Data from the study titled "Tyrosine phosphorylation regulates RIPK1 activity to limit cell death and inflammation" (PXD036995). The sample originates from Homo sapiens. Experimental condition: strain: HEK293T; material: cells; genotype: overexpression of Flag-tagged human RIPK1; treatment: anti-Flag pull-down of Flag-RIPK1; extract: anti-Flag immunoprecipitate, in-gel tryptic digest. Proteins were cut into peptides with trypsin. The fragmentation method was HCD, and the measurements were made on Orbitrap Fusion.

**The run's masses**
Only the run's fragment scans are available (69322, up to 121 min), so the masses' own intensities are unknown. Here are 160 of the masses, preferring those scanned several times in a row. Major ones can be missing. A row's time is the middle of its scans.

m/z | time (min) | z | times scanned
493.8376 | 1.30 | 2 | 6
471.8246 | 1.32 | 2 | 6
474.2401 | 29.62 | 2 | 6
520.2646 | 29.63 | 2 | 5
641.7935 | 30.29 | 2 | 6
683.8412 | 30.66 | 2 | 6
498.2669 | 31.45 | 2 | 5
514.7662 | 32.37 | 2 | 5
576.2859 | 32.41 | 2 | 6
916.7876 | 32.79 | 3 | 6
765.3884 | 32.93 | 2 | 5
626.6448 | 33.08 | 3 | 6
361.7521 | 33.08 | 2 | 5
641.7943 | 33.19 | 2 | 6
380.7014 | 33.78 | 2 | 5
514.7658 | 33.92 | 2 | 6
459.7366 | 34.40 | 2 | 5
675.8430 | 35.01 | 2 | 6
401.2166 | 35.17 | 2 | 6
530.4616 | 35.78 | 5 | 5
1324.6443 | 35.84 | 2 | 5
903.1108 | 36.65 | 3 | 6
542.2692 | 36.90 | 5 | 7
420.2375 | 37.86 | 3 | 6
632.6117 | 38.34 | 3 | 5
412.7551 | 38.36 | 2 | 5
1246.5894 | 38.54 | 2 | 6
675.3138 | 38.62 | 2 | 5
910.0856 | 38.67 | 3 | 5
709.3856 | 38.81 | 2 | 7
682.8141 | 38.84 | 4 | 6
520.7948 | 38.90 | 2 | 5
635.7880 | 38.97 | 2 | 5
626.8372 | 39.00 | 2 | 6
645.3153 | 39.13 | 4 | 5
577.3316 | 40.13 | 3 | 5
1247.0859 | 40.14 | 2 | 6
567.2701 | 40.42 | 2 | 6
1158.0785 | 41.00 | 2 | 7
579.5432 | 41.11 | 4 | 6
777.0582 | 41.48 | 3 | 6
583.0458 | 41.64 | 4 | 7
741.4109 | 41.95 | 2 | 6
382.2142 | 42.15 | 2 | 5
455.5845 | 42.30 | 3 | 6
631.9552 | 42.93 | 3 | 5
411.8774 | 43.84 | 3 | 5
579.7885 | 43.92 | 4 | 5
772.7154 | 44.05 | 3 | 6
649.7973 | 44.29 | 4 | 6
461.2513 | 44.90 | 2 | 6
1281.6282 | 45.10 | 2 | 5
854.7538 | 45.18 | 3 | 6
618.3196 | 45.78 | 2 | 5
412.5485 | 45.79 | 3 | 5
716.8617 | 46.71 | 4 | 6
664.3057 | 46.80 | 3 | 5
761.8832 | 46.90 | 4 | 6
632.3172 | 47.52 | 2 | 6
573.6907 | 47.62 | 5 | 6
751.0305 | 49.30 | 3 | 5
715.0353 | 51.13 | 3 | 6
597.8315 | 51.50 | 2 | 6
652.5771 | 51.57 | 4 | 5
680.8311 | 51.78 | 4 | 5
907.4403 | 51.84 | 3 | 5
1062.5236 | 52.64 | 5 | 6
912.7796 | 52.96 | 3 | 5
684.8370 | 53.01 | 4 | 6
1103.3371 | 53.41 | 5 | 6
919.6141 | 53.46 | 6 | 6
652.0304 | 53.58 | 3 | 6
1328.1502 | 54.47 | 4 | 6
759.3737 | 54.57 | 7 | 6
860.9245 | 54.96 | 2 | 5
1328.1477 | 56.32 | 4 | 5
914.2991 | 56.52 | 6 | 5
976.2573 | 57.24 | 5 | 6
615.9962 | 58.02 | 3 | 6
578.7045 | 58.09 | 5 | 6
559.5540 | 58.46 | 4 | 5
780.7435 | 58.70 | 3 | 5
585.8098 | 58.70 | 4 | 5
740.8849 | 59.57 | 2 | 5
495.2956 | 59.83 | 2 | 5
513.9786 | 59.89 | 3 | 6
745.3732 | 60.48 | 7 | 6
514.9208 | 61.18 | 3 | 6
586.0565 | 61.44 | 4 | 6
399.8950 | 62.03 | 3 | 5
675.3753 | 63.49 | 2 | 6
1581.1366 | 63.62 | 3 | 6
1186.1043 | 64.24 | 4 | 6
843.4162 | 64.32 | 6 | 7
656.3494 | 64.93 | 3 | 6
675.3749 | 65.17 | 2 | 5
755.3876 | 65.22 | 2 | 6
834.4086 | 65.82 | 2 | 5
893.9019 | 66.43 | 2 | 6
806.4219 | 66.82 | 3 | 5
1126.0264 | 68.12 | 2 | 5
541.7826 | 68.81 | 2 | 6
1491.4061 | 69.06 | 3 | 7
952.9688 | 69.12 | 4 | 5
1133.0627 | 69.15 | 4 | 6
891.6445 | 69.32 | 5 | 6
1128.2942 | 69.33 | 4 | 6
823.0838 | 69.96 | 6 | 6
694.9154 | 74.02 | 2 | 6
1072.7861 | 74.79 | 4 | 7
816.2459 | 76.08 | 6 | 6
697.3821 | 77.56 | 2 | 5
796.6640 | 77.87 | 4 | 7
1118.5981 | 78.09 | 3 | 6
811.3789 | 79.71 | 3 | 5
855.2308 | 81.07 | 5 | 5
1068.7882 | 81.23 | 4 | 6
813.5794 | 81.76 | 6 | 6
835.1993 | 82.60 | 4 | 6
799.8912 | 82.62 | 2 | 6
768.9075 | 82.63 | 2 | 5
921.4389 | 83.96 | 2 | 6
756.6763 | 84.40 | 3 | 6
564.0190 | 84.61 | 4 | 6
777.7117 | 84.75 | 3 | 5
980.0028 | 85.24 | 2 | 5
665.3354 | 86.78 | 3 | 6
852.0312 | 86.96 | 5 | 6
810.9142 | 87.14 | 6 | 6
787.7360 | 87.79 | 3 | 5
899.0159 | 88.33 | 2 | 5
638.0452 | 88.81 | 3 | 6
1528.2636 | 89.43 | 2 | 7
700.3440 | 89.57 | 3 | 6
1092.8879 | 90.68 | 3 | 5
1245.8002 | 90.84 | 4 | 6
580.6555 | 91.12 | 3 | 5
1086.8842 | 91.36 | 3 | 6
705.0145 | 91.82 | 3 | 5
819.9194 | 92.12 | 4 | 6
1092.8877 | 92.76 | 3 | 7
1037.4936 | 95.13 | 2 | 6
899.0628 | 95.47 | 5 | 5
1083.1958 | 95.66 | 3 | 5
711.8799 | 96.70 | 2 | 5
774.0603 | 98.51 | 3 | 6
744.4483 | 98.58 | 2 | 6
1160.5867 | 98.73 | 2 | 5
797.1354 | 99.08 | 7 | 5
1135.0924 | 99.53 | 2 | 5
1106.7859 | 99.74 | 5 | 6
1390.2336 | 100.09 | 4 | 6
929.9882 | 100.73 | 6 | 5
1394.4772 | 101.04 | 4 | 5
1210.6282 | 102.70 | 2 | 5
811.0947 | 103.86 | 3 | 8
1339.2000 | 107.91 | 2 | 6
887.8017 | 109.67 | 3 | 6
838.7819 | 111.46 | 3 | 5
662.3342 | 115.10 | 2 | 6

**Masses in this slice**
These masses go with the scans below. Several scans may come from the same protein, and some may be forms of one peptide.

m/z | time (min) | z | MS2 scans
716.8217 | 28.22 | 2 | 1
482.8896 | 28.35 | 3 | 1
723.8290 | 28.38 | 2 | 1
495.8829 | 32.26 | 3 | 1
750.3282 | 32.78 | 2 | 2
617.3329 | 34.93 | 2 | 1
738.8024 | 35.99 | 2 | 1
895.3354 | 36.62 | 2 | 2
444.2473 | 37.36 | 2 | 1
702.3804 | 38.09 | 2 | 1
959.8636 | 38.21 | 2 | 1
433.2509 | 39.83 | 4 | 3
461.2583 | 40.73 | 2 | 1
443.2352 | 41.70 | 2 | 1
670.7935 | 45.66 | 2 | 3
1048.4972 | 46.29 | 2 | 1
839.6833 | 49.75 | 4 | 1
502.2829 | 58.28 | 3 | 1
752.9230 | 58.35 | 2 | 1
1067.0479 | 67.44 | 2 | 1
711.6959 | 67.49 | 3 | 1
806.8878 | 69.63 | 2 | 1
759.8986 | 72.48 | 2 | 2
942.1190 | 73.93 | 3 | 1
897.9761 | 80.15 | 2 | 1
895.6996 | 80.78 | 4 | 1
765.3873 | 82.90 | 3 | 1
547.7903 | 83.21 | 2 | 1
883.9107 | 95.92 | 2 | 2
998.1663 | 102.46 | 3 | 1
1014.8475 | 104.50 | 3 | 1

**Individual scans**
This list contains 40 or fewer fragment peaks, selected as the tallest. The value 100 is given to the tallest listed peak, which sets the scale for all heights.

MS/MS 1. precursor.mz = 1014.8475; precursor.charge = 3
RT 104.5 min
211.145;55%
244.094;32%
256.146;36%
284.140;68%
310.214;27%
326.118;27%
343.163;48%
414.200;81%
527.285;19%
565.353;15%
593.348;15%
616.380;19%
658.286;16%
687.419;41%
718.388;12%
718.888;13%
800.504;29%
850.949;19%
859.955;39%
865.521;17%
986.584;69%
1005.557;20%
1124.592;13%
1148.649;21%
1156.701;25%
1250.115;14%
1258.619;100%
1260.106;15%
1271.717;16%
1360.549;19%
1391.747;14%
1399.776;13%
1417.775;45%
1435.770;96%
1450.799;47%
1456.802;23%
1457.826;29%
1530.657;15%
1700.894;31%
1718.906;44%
Peak identities: 616.380: y5, 687.419: y6 +A, 800.504: y7 +I, 986.584: y8 +W, 1271.717: y11 +DGI, 1399.776: y12 +Q, 1456.802: y13 +G, 1258.619: y22 2+, 244.094: b2 +NE, 343.163: b3 +V, 414.200: b4 +A, 527.285: b5 +I, 1250.115: y22-NH3 2+, 211.145: int(IP), 658.286: int(PPNAYD)
First choice: NEVAIPPNAYDESWGQDGIWIASQLLR
Reliability: high

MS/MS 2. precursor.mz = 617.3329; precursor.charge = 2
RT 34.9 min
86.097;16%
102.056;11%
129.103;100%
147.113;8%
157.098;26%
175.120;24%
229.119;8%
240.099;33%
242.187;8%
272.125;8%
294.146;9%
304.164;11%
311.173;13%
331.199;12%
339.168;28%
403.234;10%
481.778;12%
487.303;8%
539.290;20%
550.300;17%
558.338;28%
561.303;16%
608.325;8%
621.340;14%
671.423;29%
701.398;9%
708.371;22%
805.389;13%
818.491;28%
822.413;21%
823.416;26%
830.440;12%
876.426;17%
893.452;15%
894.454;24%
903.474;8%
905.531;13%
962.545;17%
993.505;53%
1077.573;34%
Peak identities: 147.113: y1 +K, 331.199: y3 +PS, 487.303: y4 +R, 558.338: y5 +A, 671.423: y6 +L, 818.491: y7 +F, 905.531: y8 +S, 962.545: y9 +G, 481.778: y9 2+, 1077.573: y10 +D, 539.290: y10 2+, 157.098: b2 +GV, 272.125: b3 +D, 903.474: b9, 129.103: a2, 608.325: prec-H2O 2+, 86.097: imm L/I
First choice: GVDGSFLARPSK
Reliability: very high

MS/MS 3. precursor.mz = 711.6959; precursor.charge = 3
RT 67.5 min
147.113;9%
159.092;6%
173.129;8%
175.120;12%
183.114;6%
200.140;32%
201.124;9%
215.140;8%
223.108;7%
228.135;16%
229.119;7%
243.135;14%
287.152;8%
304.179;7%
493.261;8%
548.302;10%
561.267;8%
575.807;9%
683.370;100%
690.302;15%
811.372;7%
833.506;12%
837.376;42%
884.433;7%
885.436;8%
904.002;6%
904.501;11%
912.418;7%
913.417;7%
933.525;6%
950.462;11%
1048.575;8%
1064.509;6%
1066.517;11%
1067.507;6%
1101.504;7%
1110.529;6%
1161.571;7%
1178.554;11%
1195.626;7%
Peak identities: 175.120: y1 +R, 561.267: y4 +EQE, 690.302: y5 +E, 837.376: y6 +F, 950.462: y7 +L, 1064.509: y8 +N, 1178.554: y9 +N, 228.135: b2 +NI, 200.140: a2
First choice: NITAQVSIQNNLFEEQER
Reliability: high

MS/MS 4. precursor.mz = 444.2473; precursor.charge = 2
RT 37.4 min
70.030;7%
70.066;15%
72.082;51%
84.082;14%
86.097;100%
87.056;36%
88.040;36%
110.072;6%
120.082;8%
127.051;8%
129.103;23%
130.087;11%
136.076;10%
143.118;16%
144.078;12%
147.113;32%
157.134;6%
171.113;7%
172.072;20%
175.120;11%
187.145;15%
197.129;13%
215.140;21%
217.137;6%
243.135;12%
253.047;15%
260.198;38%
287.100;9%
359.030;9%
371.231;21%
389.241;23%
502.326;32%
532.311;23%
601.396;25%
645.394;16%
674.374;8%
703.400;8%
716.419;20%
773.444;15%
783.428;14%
Peak identities: 147.113: y1 +K, 260.198: y2 +L, 389.241: y3 +E, 502.326: y4 +I, 601.396: y5 +V, 716.419: y6 +D, 773.444: y7 +G, 172.072: b2 +NG, 287.100: b3 +D, 129.103: y1-H2O, 130.087: y1-NH3, 371.231: y3-H2O, 87.056: a1, 144.078: a2, 215.140: int(IE-CO), 243.135: int(IE), 72.082: imm V, 84.082: imm K-NH3, 86.097: imm L/I, 88.040: imm D
First choice: NGDVIELK
Reliability: very high

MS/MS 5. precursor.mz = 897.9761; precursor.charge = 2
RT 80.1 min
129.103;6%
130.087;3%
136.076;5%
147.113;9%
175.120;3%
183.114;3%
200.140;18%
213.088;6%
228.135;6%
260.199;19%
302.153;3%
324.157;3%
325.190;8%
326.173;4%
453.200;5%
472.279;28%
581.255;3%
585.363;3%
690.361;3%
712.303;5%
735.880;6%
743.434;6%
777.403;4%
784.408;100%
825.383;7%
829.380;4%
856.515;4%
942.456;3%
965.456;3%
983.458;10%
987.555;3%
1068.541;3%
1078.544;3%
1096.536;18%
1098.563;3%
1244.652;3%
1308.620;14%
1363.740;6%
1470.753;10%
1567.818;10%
Peak identities: 147.113: y1 +K, 260.199: y2 +I, 472.279: y4 +PD, 585.363: y5 +L, 743.434: y7 +SA, 856.515: y8 +I, 987.555: y9 +M, 1244.652: y11 +EQ, 1470.753: y13 +PE, 735.880: y13 2+, 1567.818: y14 +P, 784.408: y14 2+, 228.135: b2 +NL, 325.190: b3 +P, 129.103: y1-H2O, 130.087: y1-NH3, 200.140: a2, 213.088: int(PD), 324.157: int(PPE), 326.173: int(LPD), 453.200: int(PPEE), 581.255: int(PPEEQ), 712.303: int(PPEEQM)
First choice: NLPPEEQMISALPDIK
Reliability: very high

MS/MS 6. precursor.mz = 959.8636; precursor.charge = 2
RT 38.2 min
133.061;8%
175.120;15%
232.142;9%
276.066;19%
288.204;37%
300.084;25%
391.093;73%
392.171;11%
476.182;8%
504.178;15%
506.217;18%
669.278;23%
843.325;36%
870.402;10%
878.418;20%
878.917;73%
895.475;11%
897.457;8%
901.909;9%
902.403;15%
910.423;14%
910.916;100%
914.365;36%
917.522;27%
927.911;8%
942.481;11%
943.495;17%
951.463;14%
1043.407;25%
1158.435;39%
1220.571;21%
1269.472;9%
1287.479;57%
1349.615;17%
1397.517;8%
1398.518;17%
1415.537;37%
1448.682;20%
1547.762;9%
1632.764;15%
Peak identities: 175.120: y1 +R, 232.142: y2 +G, 392.171: y3 +C[+57.0215], 506.217: y4 +N, 669.278: y5 +Y, 843.325: y6 +C[+71.0371], 914.365: y7 +A, 1043.407: y8 +E, 1158.435: y9 +D, 1287.479: y10 +E, 1415.537: y11 +Q, 276.066: b2 +DC[+57.0215], 391.093: b3 +D, 504.178: b4 +L, 1269.472: y10-H2O, 1397.517: y11-H2O, 1398.518: y11-NH3, 476.182: a4
First choice: DC[+57.0215]DLQEDEAC[+71.0371]YNC[+57.0215]GR
Reliability: high

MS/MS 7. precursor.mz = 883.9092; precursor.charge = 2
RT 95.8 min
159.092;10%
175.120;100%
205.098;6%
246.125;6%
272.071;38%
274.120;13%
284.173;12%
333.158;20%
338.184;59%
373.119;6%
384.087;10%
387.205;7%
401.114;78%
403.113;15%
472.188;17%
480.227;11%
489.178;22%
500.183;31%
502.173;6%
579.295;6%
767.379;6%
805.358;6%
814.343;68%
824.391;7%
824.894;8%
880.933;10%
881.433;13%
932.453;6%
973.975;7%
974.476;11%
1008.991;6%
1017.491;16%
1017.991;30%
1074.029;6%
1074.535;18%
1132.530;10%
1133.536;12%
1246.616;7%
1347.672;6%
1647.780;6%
Peak identities: 175.120: y1 +R, 338.184: y2 +Y, 489.178: y3 +C[+47.9847], 814.343: y6 +PDI, 205.098: b2 +GF, 333.158: b3 +Q, 480.227: b4 +F, 579.295: b5 +V
First choice: GFQFVSSSLPDIC[+47.9847]YR
Reliability: high

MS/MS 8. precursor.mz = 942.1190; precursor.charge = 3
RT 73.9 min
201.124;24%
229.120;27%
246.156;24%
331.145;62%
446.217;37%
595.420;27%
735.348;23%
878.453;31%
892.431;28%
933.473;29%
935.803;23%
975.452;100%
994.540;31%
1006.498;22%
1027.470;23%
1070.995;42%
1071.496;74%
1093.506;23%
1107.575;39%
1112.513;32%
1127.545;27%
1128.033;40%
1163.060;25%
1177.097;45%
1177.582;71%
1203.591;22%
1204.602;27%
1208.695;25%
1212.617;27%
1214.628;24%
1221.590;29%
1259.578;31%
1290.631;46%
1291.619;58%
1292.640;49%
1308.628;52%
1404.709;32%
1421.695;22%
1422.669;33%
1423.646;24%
Peak identities: 246.156: y2 +AR, 975.452: y8, 1112.513: y9 +H, 1259.578: y10 +F, 1422.669: y11 +Y, 1027.470: y17 2+, 1070.995: y18 2+ +S, 1127.545: y19 2+ +L, 1163.060: y20 2+ +A, 1071.496: y18 2+ isotope
First choice: EELQALSGQFDAIYFHPSTFHC[+57.0215]AR
Reliability: high

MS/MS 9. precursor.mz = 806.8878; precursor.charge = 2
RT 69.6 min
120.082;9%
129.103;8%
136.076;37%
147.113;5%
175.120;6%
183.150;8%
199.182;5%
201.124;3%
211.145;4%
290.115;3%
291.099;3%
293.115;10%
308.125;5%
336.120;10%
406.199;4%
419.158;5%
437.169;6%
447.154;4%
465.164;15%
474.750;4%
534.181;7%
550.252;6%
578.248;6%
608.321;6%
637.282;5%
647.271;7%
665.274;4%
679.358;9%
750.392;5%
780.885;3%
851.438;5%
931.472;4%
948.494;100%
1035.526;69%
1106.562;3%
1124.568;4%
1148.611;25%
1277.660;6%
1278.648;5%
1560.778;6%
Peak identities: no ion series assigned
First choice: no confident match

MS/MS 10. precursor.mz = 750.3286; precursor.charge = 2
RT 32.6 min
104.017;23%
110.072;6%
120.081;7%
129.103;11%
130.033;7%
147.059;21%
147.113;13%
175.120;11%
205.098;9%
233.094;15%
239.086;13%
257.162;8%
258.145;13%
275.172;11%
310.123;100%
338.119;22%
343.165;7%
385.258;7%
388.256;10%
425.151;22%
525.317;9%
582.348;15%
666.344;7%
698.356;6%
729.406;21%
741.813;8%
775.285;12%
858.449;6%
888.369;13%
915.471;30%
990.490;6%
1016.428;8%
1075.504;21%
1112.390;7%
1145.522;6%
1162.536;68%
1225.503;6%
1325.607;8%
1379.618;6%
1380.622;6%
Peak identities: 147.113: y1 +K, 275.172: y2 +Q, 388.256: y3 +I, 525.317: y4 +H, 729.406: y6 +FG, 858.449: y7 +E, 915.471: y8 +G, 1075.504: y9 +C[+57.0215], 1162.536: y10 +S, 1325.607: y11 +Y, 338.119: b2 +C[+71.0371]Y, 425.151: b3 +S, 1112.390: b9, 129.103: y1-H2O, 257.162: y2-H2O, 258.145: y2-NH3, 147.059: a1, 310.123: a2, 741.813: prec-NH3 2+, 205.098: int(FG), 110.072: imm H, 120.081: imm F
First choice: C[+71.0371]YSC[+57.0215]GEFGHIQK
Reliability: high

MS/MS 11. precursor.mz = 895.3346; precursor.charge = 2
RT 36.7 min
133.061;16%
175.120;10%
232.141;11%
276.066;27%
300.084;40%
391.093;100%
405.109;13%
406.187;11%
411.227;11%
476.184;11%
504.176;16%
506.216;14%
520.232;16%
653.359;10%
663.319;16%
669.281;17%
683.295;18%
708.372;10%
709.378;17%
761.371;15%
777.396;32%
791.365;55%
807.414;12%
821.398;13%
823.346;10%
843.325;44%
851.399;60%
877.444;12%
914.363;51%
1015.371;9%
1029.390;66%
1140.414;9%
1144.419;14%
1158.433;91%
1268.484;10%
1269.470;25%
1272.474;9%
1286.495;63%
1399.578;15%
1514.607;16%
Peak identities: 175.120: y1 +R, 232.141: y2 +G, 406.187: y3 +C[+71.0371], 520.232: y4 +N, 683.295: y5 +Y, 843.325: y6 +C[+57.0215], 914.363: y7 +A, 1029.390: y8 +D, 1158.433: y9 +E, 1286.495: y10 +Q, 1399.578: y11 +L, 1514.607: y12 +D, 276.066: b2 +DC[+57.0215], 391.093: b3 +D, 504.176: b4 +L, 1140.414: y9-H2O, 1268.484: y10-H2O, 1269.470: y10-NH3, 476.184: a4
First choice: DC[+57.0215]DLQEDAC[+57.0215]YNC[+71.0371]GR
Reliability: high

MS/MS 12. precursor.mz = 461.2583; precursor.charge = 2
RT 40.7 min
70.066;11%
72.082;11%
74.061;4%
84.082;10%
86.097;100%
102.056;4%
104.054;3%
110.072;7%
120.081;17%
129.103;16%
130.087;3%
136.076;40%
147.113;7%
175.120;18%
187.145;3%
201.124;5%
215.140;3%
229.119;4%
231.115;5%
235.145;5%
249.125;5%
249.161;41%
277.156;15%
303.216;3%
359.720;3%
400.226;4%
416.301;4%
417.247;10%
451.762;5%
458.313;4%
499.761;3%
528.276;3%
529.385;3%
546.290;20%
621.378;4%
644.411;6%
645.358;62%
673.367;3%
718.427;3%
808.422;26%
Peak identities: 175.120: y1 +R, 417.247: y3 +IE, 546.290: y4 +E, 645.358: y5 +V, 808.422: y6 +Y, 277.156: b2 +IY, 528.276: y4-H2O, 249.161: a2, 201.124: int(VE-CO), 229.119: int(VE), 72.082: imm V, 86.097: imm L/I, 102.056: imm E, 136.076: imm Y
First choice: IYVEIER
Reliability: high

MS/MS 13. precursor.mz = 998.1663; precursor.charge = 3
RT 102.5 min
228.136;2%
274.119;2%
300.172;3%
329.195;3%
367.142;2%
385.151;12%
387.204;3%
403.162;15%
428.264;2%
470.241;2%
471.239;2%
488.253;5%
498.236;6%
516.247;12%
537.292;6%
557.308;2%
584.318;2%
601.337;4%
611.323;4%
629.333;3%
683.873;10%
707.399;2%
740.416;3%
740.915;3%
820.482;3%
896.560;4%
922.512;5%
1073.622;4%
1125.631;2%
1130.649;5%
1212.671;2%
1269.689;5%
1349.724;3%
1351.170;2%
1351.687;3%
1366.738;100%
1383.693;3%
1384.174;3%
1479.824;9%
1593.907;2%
Peak identities: 537.292: y4, 707.399: y6 +AV, 820.482: y7 +L, 1073.622: y10 +PGV, 1130.649: y11 +G
First choice: EEPFSAFC[+57.0215]WDQPLAALGPGVLAVPQHR
Reliability: low

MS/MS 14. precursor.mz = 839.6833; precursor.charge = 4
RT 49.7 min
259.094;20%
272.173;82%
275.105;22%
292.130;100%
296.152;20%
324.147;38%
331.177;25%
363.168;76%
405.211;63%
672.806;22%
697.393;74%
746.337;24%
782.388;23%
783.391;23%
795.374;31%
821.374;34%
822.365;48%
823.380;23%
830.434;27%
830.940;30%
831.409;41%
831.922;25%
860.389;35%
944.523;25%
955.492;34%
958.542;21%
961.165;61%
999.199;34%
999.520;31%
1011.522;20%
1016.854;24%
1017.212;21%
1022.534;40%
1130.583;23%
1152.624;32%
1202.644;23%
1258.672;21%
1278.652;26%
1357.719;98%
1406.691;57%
Peak identities: no ion series assigned
First choice: unassigned

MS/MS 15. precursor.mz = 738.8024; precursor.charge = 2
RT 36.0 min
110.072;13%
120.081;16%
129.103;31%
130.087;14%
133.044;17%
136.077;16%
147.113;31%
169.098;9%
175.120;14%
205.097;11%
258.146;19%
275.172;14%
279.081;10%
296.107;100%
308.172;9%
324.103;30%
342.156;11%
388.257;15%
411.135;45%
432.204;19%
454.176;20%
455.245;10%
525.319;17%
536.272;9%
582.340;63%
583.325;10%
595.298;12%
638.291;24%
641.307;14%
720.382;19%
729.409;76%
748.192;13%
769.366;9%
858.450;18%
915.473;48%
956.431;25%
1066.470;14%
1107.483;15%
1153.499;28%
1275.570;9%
Compared with scan 10, this peptide measures about 23.05 Da lighter. The peaks in common include scan 10's y1, y2, y3, y4, y6, y7 and y8.
Peak identities: 147.113: y1 +K, 275.172: y2 +Q, 388.257: y3 +I, 525.319: y4 +H, 582.340: y5 +G, 729.409: y6 +F, 858.450: y7 +E, 915.473: y8 +G, 1066.470: y9 +C[+47.9847], 1153.499: y10 +S, 324.103: b2 +C[+57.0215]Y, 411.135: b3 +S, 748.192: b6 +C[+47.9847]GE, 129.103: y1-H2O, 130.087: y1-NH3, 258.146: y2-NH3, 133.044: a1, 296.107: a2, 205.097: int(FG), 308.172: int(GHI), 342.156: int(FGH), 455.245: int(FGHI), 110.072: imm H, 120.081: imm F, 136.077: imm Y
First choice: C[+57.0215]YSC[+47.9847]GEFGHIQK
Reliability: high

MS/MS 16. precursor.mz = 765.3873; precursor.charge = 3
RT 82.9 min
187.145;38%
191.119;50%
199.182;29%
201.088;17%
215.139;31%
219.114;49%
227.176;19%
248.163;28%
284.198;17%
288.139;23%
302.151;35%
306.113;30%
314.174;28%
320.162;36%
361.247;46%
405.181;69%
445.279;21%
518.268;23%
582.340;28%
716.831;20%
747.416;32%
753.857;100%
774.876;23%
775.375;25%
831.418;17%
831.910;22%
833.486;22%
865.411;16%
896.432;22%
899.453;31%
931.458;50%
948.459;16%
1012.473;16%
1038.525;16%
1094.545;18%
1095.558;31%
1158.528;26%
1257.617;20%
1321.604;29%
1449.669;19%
Peak identities: 445.279: y4, 582.340: y5 +H, 1158.528: y9, 1321.604: y10 +Y, 1449.669: y11 +Q, 774.876: y12 2+ +V, 831.418: y13 2+ +L, 931.458: y15 2+ +AE, 1038.525: y17 2+ +TL, 219.114: b2 +FA, 320.162: b3 +T, 1094.545: y9-CH4SO, 1257.617: y10-CH4SO, 716.831: y11-NH3 2+, 899.453: y15-CH4SO 2+, 302.151: b3-H2O, 191.119: a2, 314.174: int(LAE), 775.375: y12 2+ isotope
First choice: FATLAELVQYYM[+15.9949]EHHGQLK
Reliability: very high

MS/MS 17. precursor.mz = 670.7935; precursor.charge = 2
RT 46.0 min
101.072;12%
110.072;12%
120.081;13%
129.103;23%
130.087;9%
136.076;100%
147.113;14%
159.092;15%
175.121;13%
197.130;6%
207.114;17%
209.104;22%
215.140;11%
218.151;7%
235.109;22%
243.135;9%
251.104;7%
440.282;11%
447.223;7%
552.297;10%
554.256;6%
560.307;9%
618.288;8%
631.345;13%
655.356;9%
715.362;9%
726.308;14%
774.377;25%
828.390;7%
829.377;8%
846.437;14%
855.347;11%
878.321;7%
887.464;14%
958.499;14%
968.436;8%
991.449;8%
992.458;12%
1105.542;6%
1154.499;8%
Peak identities: 175.121: y1 +R, 554.256: y4 +TYD, 726.308: y6 +GD, 855.347: y7 +E, 968.436: y8 +L, 1154.499: y10 +GE, 136.076: imm Y, 159.092: imm W
First choice: WGELEGDTYDR
Reliability: very high

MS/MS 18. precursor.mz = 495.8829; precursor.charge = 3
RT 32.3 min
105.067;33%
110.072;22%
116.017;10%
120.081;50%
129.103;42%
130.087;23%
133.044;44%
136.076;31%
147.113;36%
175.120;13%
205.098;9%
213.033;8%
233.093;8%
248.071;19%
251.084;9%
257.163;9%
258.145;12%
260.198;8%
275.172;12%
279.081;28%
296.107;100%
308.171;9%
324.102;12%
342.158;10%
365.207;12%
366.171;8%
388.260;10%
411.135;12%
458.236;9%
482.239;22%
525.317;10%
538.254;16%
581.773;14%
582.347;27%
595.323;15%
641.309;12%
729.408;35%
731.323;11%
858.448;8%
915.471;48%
Relative to scan 15, the neutral mass is about 9.04 Da heavier. The peaks in common include scan 15's b3, y1, y2, y3, y4, y6, y7 and y8.
Peak identities: 147.113: y1 +K, 275.172: y2 +Q, 388.260: y3 +I, 525.317: y4 +H, 729.408: y6 +FG, 365.207: y6 2+, 858.448: y7 +E, 915.471: y8 +G, 458.236: y8 2+, 538.254: y9 2+ +C[+57.0215], 581.773: y10 2+ +S, 324.102: b2 +C[+57.0215]Y, 411.135: b3 +S, 129.103: y1-H2O, 130.087: y1-NH3, 257.163: y2-H2O, 258.145: y2-NH3, 133.044: a1, 296.107: a2, 205.098: int(FG), 248.071: int(SC[+57.0215]), 308.171: int(GHI), 342.158: int(FGH), 110.072: imm H, 120.081: imm F, 136.076: imm Y
First choice: C[+57.0215]YSC[+57.0215]GEFGHIQK
Reliability: very high

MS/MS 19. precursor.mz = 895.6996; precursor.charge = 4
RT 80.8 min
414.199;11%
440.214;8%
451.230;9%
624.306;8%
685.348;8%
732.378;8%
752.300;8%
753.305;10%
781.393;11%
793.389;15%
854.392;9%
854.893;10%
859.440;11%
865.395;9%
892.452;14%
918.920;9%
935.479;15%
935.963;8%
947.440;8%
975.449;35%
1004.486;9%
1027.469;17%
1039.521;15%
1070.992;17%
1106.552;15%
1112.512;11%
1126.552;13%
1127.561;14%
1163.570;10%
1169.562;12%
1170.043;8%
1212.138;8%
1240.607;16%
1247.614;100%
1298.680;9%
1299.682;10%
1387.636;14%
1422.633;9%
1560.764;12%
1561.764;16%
Against scan 8, the neutral mass is about 755.43 Da heavier. Shared peaks include that scan's y8, y9, y17 2+ and y18 2+.
Peak identities: 975.449: y8, 1112.512: y9 +H, 1422.633: y11 +YF, 1027.469: y17 2+, 1070.992: y18 2+ +S, 1561.764: y27 2+, 440.214: b4-H2O
First choice: ETQVLGKEELQALSGQFDAIYFHPSTFHC[+57.0215]AR
Reliability: low

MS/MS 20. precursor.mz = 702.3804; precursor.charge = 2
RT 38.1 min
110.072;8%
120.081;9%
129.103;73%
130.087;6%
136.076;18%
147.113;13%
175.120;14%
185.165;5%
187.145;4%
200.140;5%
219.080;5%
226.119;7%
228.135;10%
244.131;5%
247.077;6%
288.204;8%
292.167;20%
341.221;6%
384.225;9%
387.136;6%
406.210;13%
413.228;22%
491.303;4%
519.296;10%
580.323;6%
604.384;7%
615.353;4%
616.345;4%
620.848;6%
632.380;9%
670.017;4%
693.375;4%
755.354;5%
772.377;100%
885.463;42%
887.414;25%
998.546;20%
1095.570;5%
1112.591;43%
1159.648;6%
Peak identities: 175.120: y1 +R, 413.228: y3 +HT, 772.377: y6 +PFD, 885.463: y7 +L, 998.546: y8 +I, 1112.591: y9 +N, 620.848: y10 2+ +K, 292.167: b2 +YK, 406.210: b3 +N, 519.296: b4 +I, 632.380: b5 +L, 755.354: y6-NH3, 1095.570: y9-NH3, 615.353: b5-NH3, 491.303: a4, 604.384: a5, 693.375: prec-H2O 2+, 200.140: int(NI-CO), 228.135: int(NI), 341.221: int(NIL), 110.072: imm H, 120.081: imm F, 136.076: imm Y
First choice: YKNILPFDHTR
Reliability: very high

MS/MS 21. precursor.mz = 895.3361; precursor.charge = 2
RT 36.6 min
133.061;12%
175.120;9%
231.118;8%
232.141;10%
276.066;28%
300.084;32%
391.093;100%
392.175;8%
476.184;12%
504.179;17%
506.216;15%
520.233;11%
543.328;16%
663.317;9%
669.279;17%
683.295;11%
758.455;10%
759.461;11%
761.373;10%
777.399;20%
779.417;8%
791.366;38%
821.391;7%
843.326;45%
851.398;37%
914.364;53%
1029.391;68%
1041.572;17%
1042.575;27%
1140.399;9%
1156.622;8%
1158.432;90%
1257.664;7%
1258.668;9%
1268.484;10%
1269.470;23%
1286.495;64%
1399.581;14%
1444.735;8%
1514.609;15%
The same precursor as scan 11 and at about the same time. A modification may sit on another residue here, which would move the fragments between the two sites. Shared peaks include that scan's y2, y6, y7, y8, y9, y10, y11 and y12.
Peak identities: 175.120: y1 +R, 232.141: y2 +G, 392.175: y3 +C[+57.0215], 506.216: y4 +N, 669.279: y5 +Y, 843.326: y6 +C[+71.0371], 914.364: y7 +A, 1029.391: y8 +D, 1158.432: y9 +E, 1286.495: y10 +Q, 1399.581: y11 +L, 1514.609: y12 +D, 276.066: b2 +DC[+57.0215], 391.093: b3 +D, 504.179: b4 +L, 1268.484: y10-H2O, 1269.470: y10-NH3, 476.184: a4
First choice: DC[+57.0215]DLQEDAC[+71.0371]YNC[+57.0215]GR
Reliability: high

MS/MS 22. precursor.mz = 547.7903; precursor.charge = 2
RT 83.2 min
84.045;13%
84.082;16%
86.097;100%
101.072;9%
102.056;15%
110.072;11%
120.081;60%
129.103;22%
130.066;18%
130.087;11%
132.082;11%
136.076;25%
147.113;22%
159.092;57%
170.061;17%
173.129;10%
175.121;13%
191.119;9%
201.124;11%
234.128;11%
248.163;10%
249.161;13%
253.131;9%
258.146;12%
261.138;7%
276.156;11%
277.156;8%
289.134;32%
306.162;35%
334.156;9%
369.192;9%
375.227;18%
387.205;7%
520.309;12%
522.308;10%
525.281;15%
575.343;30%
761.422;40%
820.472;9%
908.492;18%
Peak identities: 147.113: y1 +K, 276.156: y2 +E, 375.227: y3 +V, 575.343: y5 +SI, 761.422: y6 +W, 908.492: y7 +F, 334.156: b2 +WF, 129.103: y1-H2O, 130.087: y1-NH3, 258.146: y2-H2O, 306.162: a2, 173.129: int(SI-CO), 201.124: int(SI), 369.192: int(WSI-H2O), 387.205: int(WSI), 84.045: imm E-H2O, 84.082: imm K-NH3, 86.097: imm L/I, 102.056: imm E, 120.081: imm F, 159.092: imm W
First choice: WFWSIVEK
Reliability: very high

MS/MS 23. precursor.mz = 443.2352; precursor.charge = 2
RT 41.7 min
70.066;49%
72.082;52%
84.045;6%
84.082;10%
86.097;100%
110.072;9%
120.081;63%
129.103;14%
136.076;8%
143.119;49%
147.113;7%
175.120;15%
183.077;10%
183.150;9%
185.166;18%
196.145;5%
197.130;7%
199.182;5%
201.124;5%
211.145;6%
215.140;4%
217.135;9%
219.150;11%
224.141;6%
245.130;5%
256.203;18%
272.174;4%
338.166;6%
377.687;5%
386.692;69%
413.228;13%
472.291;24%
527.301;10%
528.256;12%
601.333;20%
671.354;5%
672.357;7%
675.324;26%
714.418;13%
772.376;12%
Compared with scan 20, the neutral mass is about 518.29 Da lighter. Shared peaks include scan 20's y1, y3 and y6.
Peak identities: 175.120: y1 +R, 413.228: y3 +HT, 528.256: y4 +D, 675.324: y5 +F, 338.166: y5 2+, 772.376: y6 +P, 386.692: y6 2+, 211.145: b2 +LP, 377.687: y6-H2O 2+, 183.150: a2, 217.135: int(PF-CO), 245.130: int(PF), 70.066: imm P, 86.097: imm L/I, 110.072: imm H, 120.081: imm F
First choice: LPFDHTR
Reliability: very high

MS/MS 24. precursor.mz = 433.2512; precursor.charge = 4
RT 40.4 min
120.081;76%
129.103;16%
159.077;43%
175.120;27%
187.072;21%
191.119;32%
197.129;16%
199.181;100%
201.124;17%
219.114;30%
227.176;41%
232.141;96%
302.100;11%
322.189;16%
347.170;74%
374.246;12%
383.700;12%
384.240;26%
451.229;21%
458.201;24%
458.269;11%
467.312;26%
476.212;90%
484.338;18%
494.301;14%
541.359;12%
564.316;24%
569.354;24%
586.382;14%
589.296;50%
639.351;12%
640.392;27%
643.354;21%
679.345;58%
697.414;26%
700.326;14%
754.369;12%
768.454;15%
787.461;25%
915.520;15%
Peak identities: no ion series assigned
First choice: unassigned

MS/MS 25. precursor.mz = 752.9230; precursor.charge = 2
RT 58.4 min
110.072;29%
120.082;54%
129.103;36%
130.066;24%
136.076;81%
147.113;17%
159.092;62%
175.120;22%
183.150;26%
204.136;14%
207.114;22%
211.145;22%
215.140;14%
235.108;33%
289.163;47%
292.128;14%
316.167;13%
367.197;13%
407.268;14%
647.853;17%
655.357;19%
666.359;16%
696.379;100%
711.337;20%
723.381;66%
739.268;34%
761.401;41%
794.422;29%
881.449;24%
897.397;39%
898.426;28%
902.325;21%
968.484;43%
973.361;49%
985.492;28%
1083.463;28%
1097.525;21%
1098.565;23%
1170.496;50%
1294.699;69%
Peak identities: 175.120: y1 +R, 289.163: y2 +N, 761.401: y6, 985.492: y8 +SH, 1098.565: y9 +L, 1294.699: y11 +PV, 647.853: y11 2+, 696.379: y12 2+ +P, 211.145: b2 +LP, 407.268: b4 +PV, 183.150: a2, 110.072: imm H, 120.082: imm F
First choice: LPPVLSHPIFDNR
Reliability: very high
Probable co-eluting peptide: FSVSGEGEGDATYGK, charge 2, m/z 752.34; its peaks: 147.113: y1, 204.136: y2, 235.108: b2, 367.197: y3, 711.337: y7, 897.397: y9, 1083.463: y11, 1170.496: y12

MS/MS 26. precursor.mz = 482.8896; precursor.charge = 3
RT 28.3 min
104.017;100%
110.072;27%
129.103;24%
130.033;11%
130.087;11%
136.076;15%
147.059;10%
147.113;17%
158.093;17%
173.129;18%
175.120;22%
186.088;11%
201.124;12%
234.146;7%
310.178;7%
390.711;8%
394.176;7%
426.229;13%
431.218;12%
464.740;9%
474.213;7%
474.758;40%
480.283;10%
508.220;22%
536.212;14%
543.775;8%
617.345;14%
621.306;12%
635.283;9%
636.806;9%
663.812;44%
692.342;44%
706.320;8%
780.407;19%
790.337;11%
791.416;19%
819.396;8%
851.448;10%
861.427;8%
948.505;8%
Peak identities: 147.113: y1 +K, 234.146: y2 +S, 394.176: y3 +C[+57.0215], 508.220: y4 +N, 621.306: y5 +I, 692.342: y6 +A, 791.416: y7 +V, 464.740: y8 2+ +H, 543.775: y10 2+ +TG, 636.806: y12 2+ +GE, 129.103: y1-H2O, 130.087: y1-NH3, 147.059: a1, 110.072: imm H
First choice: C[+71.0371]GETGHVAINC[+57.0215]SK
Reliability: high

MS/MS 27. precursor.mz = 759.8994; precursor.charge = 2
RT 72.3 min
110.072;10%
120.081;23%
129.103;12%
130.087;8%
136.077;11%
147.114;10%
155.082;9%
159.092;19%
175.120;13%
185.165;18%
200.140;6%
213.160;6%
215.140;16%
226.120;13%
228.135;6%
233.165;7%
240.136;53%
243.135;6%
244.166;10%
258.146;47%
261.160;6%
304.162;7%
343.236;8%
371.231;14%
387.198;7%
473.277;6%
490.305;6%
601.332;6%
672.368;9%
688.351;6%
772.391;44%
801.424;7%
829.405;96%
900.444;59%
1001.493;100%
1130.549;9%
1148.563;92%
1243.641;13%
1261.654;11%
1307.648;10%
Peak identities: 175.120: y1 +R, 304.162: y2 +E, 772.391: y6, 829.405: y7 +G, 900.444: y8 +A, 1001.493: y9 +T, 1148.563: y10 +F, 1261.654: y11 +L, 258.146: b3 +GSL, 371.231: b4 +L, 1130.549: y10-H2O, 1243.641: y11-H2O, 240.136: b3-H2O, 601.332: b6-H2O, 672.368: b7-H2O, 343.236: a4, 155.082: int(GP), 215.140: int(LE-CO), 226.120: int(AGP), 233.165: int(LF-CO), 243.135: int(LE), 261.160: int(LF), 120.081: imm F
First choice: GSLLFTAGPLEEER
Reliability: very high

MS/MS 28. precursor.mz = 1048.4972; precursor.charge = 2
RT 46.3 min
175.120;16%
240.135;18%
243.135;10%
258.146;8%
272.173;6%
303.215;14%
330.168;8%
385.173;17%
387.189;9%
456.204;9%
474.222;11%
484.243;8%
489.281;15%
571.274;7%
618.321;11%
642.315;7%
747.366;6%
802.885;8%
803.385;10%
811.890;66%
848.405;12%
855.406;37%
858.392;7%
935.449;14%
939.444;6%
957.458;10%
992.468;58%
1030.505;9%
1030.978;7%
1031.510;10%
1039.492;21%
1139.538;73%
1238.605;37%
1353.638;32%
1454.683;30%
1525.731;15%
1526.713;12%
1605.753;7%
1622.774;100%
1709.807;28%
Peak identities: 175.120: y1 +R, 303.215: y2 +K, 489.281: y4 +GE, 618.321: y5 +E, 747.366: y6 +E, 935.449: y8 +ST, 992.468: y9 +G, 1139.538: y10 +F, 1238.605: y11 +V, 1353.638: y12 +D, 1454.683: y13 +T, 1525.731: y14 +A, 1622.774: y15 +P, 811.890: y15 2+, 1709.807: y16 +S, 855.406: y16 2+, 258.146: b3 +GSL, 387.189: b4 +E, 474.222: b5 +S, 571.274: b6 +P, 642.315: b7 +A, 858.392: b9 +TD, 957.458: b10 +V, 1605.753: y15-NH3, 802.885: y15-H2O 2+, 240.135: b3-H2O, 939.444: b10-H2O, 1039.492: prec-H2O 2+, 243.135: int(LE), 330.168: int(SLE), 385.173: int(ESPA), 484.243: int(PATDV), 803.385: y15-H2O 2+ isotope
First choice: GSLESPATDVFGSTEEGEKR
Reliability: very high

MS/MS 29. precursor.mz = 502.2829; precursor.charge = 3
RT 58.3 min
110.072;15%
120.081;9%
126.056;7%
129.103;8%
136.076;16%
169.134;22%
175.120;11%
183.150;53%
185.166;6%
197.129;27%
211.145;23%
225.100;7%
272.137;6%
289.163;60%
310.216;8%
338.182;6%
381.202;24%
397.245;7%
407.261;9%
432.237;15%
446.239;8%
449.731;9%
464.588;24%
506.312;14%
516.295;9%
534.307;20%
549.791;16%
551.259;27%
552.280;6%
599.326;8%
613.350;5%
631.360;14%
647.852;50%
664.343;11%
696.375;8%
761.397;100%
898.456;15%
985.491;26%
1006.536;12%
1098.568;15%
Same neutral mass as scan 25, at another charge and at about the same time. Recurring here: that scan's b2, y1, y2, y6, y8, y9, y11 2+ and y12 2+.
Peak identities: 175.120: y1 +R, 289.163: y2 +N, 551.259: y4 +FD, 664.343: y5 +I, 761.397: y6 +P, 381.202: y6 2+, 898.456: y7 +H, 449.731: y7 2+, 985.491: y8 +S, 1098.568: y9 +L, 549.791: y9 2+, 599.326: y10 2+ +V, 647.852: y11 2+ +P, 432.237: y11 3+, 696.375: y12 2+ +P, 464.588: y12 3+, 211.145: b2 +LP, 272.137: y2-NH3, 183.150: a2, 169.134: int(PV-CO), 197.129: int(PV), 225.100: int(SH), 338.182: int(LSH), 397.245: int(PVLS), 534.307: int(PVLSH), 631.360: int(PPVLSH), 110.072: imm H, 120.081: imm F
First choice: LPPVLSHPIFDNR
Reliability: very high

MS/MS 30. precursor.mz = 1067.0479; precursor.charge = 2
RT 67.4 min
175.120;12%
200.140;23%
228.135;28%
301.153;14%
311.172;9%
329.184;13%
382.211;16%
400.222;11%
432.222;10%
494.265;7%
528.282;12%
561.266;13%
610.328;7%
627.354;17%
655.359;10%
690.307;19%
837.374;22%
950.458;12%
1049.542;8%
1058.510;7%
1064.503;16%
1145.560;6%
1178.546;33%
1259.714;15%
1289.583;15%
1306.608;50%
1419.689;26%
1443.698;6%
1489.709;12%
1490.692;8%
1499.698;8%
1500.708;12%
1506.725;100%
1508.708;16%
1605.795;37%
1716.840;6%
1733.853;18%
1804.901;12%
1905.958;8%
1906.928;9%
The same neutral mass as scan 3, in a different charge state and at about the same time. Recurring here: that scan's b2, y1, y4, y5, y6, y7, y8 and y9.
Peak identities: 175.120: y1 +R, 432.222: y3 +QE, 561.266: y4 +E, 690.307: y5 +E, 837.374: y6 +F, 950.458: y7 +L, 1064.503: y8 +N, 1178.546: y9 +N, 1306.608: y10 +Q, 1419.689: y11 +I, 1506.725: y12 +S, 1605.795: y13 +V, 1733.853: y14 +Q, 1804.901: y15 +A, 1905.958: y16 +T, 228.135: b2 +NI, 329.184: b3 +T, 400.222: b4 +A, 528.282: b5 +Q, 627.354: b6 +V, 1289.583: y10-NH3, 1489.709: y12-NH3, 1716.840: y14-NH3, 311.172: b3-H2O, 382.211: b4-H2O, 610.328: b6-NH3, 200.140: a2, 1058.510: prec-NH3 2+, 301.153: int(TAQ)
First choice: NITAQVSIQNNLFEEQER
Reliability: high

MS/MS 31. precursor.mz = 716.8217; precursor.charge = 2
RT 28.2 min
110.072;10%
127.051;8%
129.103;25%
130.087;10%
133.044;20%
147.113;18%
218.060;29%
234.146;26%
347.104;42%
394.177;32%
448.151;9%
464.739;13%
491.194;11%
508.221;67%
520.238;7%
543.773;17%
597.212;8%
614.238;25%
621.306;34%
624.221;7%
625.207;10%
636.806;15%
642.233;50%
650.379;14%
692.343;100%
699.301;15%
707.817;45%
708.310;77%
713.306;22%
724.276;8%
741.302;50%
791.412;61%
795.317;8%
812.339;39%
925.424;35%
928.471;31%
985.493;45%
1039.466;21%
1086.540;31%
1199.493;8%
Compared with scan 26, this peptide measures about 14.02 Da lighter. Recurring here: scan 26's y3, y4, y5, y6, y7, y8 2+, y10 2+ and y12 2+.
Peak identities: 147.113: y1 +K, 234.146: y2 +S, 394.177: y3 +C[+57.0215], 508.221: y4 +N, 621.306: y5 +I, 692.343: y6 +A, 791.412: y7 +V, 928.471: y8 +H, 464.739: y8 2+, 985.493: y9 +G, 1086.540: y10 +T, 543.773: y10 2+, 636.806: y12 2+ +GE, 218.060: b2 +C[+57.0215]G, 347.104: b3 +E, 448.151: b4 +T, 642.233: b6 +GH, 741.302: b7 +V, 812.339: b8 +A, 925.424: b9 +I, 1039.466: b10 +N, 520.238: b10 2+, 1199.493: b11 +C[+57.0215], 129.103: y1-H2O, 130.087: y1-NH3, 491.194: y4-NH3, 624.221: b6-H2O, 133.044: a1, 614.238: a6, 713.306: a7, 707.817: prec-H2O 2+, 708.310: prec-NH3 2+, 110.072: imm H
First choice: C[+57.0215]GETGHVAINC[+57.0215]SK
Reliability: very high

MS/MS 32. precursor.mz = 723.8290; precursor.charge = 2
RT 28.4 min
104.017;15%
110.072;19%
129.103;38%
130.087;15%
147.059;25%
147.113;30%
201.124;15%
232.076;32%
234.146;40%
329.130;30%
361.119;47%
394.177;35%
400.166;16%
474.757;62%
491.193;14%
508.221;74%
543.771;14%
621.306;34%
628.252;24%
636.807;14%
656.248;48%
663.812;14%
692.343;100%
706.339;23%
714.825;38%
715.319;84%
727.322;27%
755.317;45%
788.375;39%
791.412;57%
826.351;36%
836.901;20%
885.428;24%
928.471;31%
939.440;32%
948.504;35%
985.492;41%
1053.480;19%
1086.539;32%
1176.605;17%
The same neutral mass as scan 26, at another charge and at about the same time. The peaks in common include that scan's y2, y3, y4, y5, y6, y7, y10 2+ and y12 2+.
Peak identities: 147.113: y1 +K, 234.146: y2 +S, 394.177: y3 +C[+57.0215], 508.221: y4 +N, 621.306: y5 +I, 692.343: y6 +A, 791.412: y7 +V, 928.471: y8 +H, 985.492: y9 +G, 1086.539: y10 +T, 543.771: y10 2+, 636.807: y12 2+ +GE, 232.076: b2 +C[+71.0371]G, 361.119: b3 +E, 656.248: b6 +TGH, 755.317: b7 +V, 826.351: b8 +A, 939.440: b9 +I, 1053.480: b10 +N, 129.103: y1-H2O, 130.087: y1-NH3, 491.193: y4-NH3, 147.059: a1, 628.252: a6, 727.322: a7, 714.825: prec-H2O 2+, 715.319: prec-NH3 2+, 110.072: imm H
First choice: C[+71.0371]GETGHVAINC[+57.0215]SK
Reliability: high

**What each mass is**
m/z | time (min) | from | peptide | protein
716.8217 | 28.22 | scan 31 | C[+57.0215]GETGHVAINC[+57.0215]SK | CNBP
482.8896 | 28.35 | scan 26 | C[+71.0371]GETGHVAINC[+57.0215]SK | CNBP
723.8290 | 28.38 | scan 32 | C[+71.0371]GETGHVAINC[+57.0215]SK | CNBP
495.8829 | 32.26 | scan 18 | C[+57.0215]YSC[+57.0215]GEFGHIQK | CNBP
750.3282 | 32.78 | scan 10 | C[+71.0371]YSC[+57.0215]GEFGHIQK | CNBP
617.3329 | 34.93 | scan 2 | GVDGSFLARPSK | PTPN11
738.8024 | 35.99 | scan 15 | C[+57.0215]YSC[+47.9847]GEFGHIQK | CNBP
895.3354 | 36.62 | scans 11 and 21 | DC[+57.0215]DLQEDAC[+71.0371]YNC[+57.0215]GR | CNBP
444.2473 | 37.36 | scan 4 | NGDVIELK | PTPN11
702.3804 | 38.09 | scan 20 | YKNILPFDHTR | PTPN11
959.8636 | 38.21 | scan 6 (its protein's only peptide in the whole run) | DC[+57.0215]DLQEDEAC[+71.0371]YNC[+57.0215]GR | CNBP (rests on one peptide)
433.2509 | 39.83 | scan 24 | unknown | -
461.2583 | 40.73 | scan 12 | IYVEIER | PSMD12
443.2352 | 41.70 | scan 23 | LPFDHTR | PTPN11
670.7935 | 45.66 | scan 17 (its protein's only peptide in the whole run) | WGELEGDTYDR | NSUN4 (rests on one peptide)
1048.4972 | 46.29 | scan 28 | GSLESPATDVFGSTEEGEKR | PSMD12
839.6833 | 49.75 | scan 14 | unknown | -
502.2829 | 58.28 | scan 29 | LPPVLSHPIFDNR | RELA
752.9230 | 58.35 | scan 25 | LPPVLSHPIFDNR | RELA
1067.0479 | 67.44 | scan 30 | NITAQVSIQNNLFEEQER | TRAFD1
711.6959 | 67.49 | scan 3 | NITAQVSIQNNLFEEQER | TRAFD1
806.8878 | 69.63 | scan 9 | unknown | -
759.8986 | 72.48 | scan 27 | GSLLFTAGPLEEER | BLVRA
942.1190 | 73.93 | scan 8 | EELQALSGQFDAIYFHPSTFHC[+57.0215]AR | HDAC10
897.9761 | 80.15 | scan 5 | NLPPEEQMISALPDIK | PPM1G
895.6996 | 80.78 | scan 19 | ETQVLGKEELQALSGQFDAIYFHPSTFHC[+57.0215]AR (uncertain) | HDAC10, if the peptide is right
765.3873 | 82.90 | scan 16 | FATLAELVQYYM[+15.9949]EHHGQLK | PTPN11
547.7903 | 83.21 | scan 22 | WFWSIVEK | UBR5
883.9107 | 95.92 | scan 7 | GFQFVSSSLPDIC[+47.9847]YR | CNBP
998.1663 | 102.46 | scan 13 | EEPFSAFC[+57.0215]WDQPLAALGPGVLAVPQHR (uncertain) | LENG9, if the peptide is right
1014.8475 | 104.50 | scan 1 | NEVAIPPNAYDESWGQDGIWIASQLLR | TRAFD1

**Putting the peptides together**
- Scans 1, 3 and 30: 2 peptides of TRAF-type zinc finger domain-containing protein 1 (TRAFD1, O14545). These scans cover residues 144-170 and 203-220 of its 582 residues.
- Scans 2, 4, 16, 20 and 23: 5 peptides of Tyrosine-protein phosphatase non-receptor type 11 (PTPN11, Q06124). These scans cover residues 24-35, 71-89, 92-99 and 279-289 of its 593 residues.
- Scans 7, 10, 11, 15, 18, 21, 26, 31 and 32: 4 peptides of CCHC-type zinc finger nucleic acid binding protein (CNBP, P62633). These scans cover residues 42-56, 66-79, 119-130 and 140-152 of its 177 residues.
- Scans 12 and 28: 2 peptides of 26S proteasome non-ATPase regulatory subunit 12 (PSMD12, O00232). These scans cover residues 136-142 and 331-350 of its 456 residues.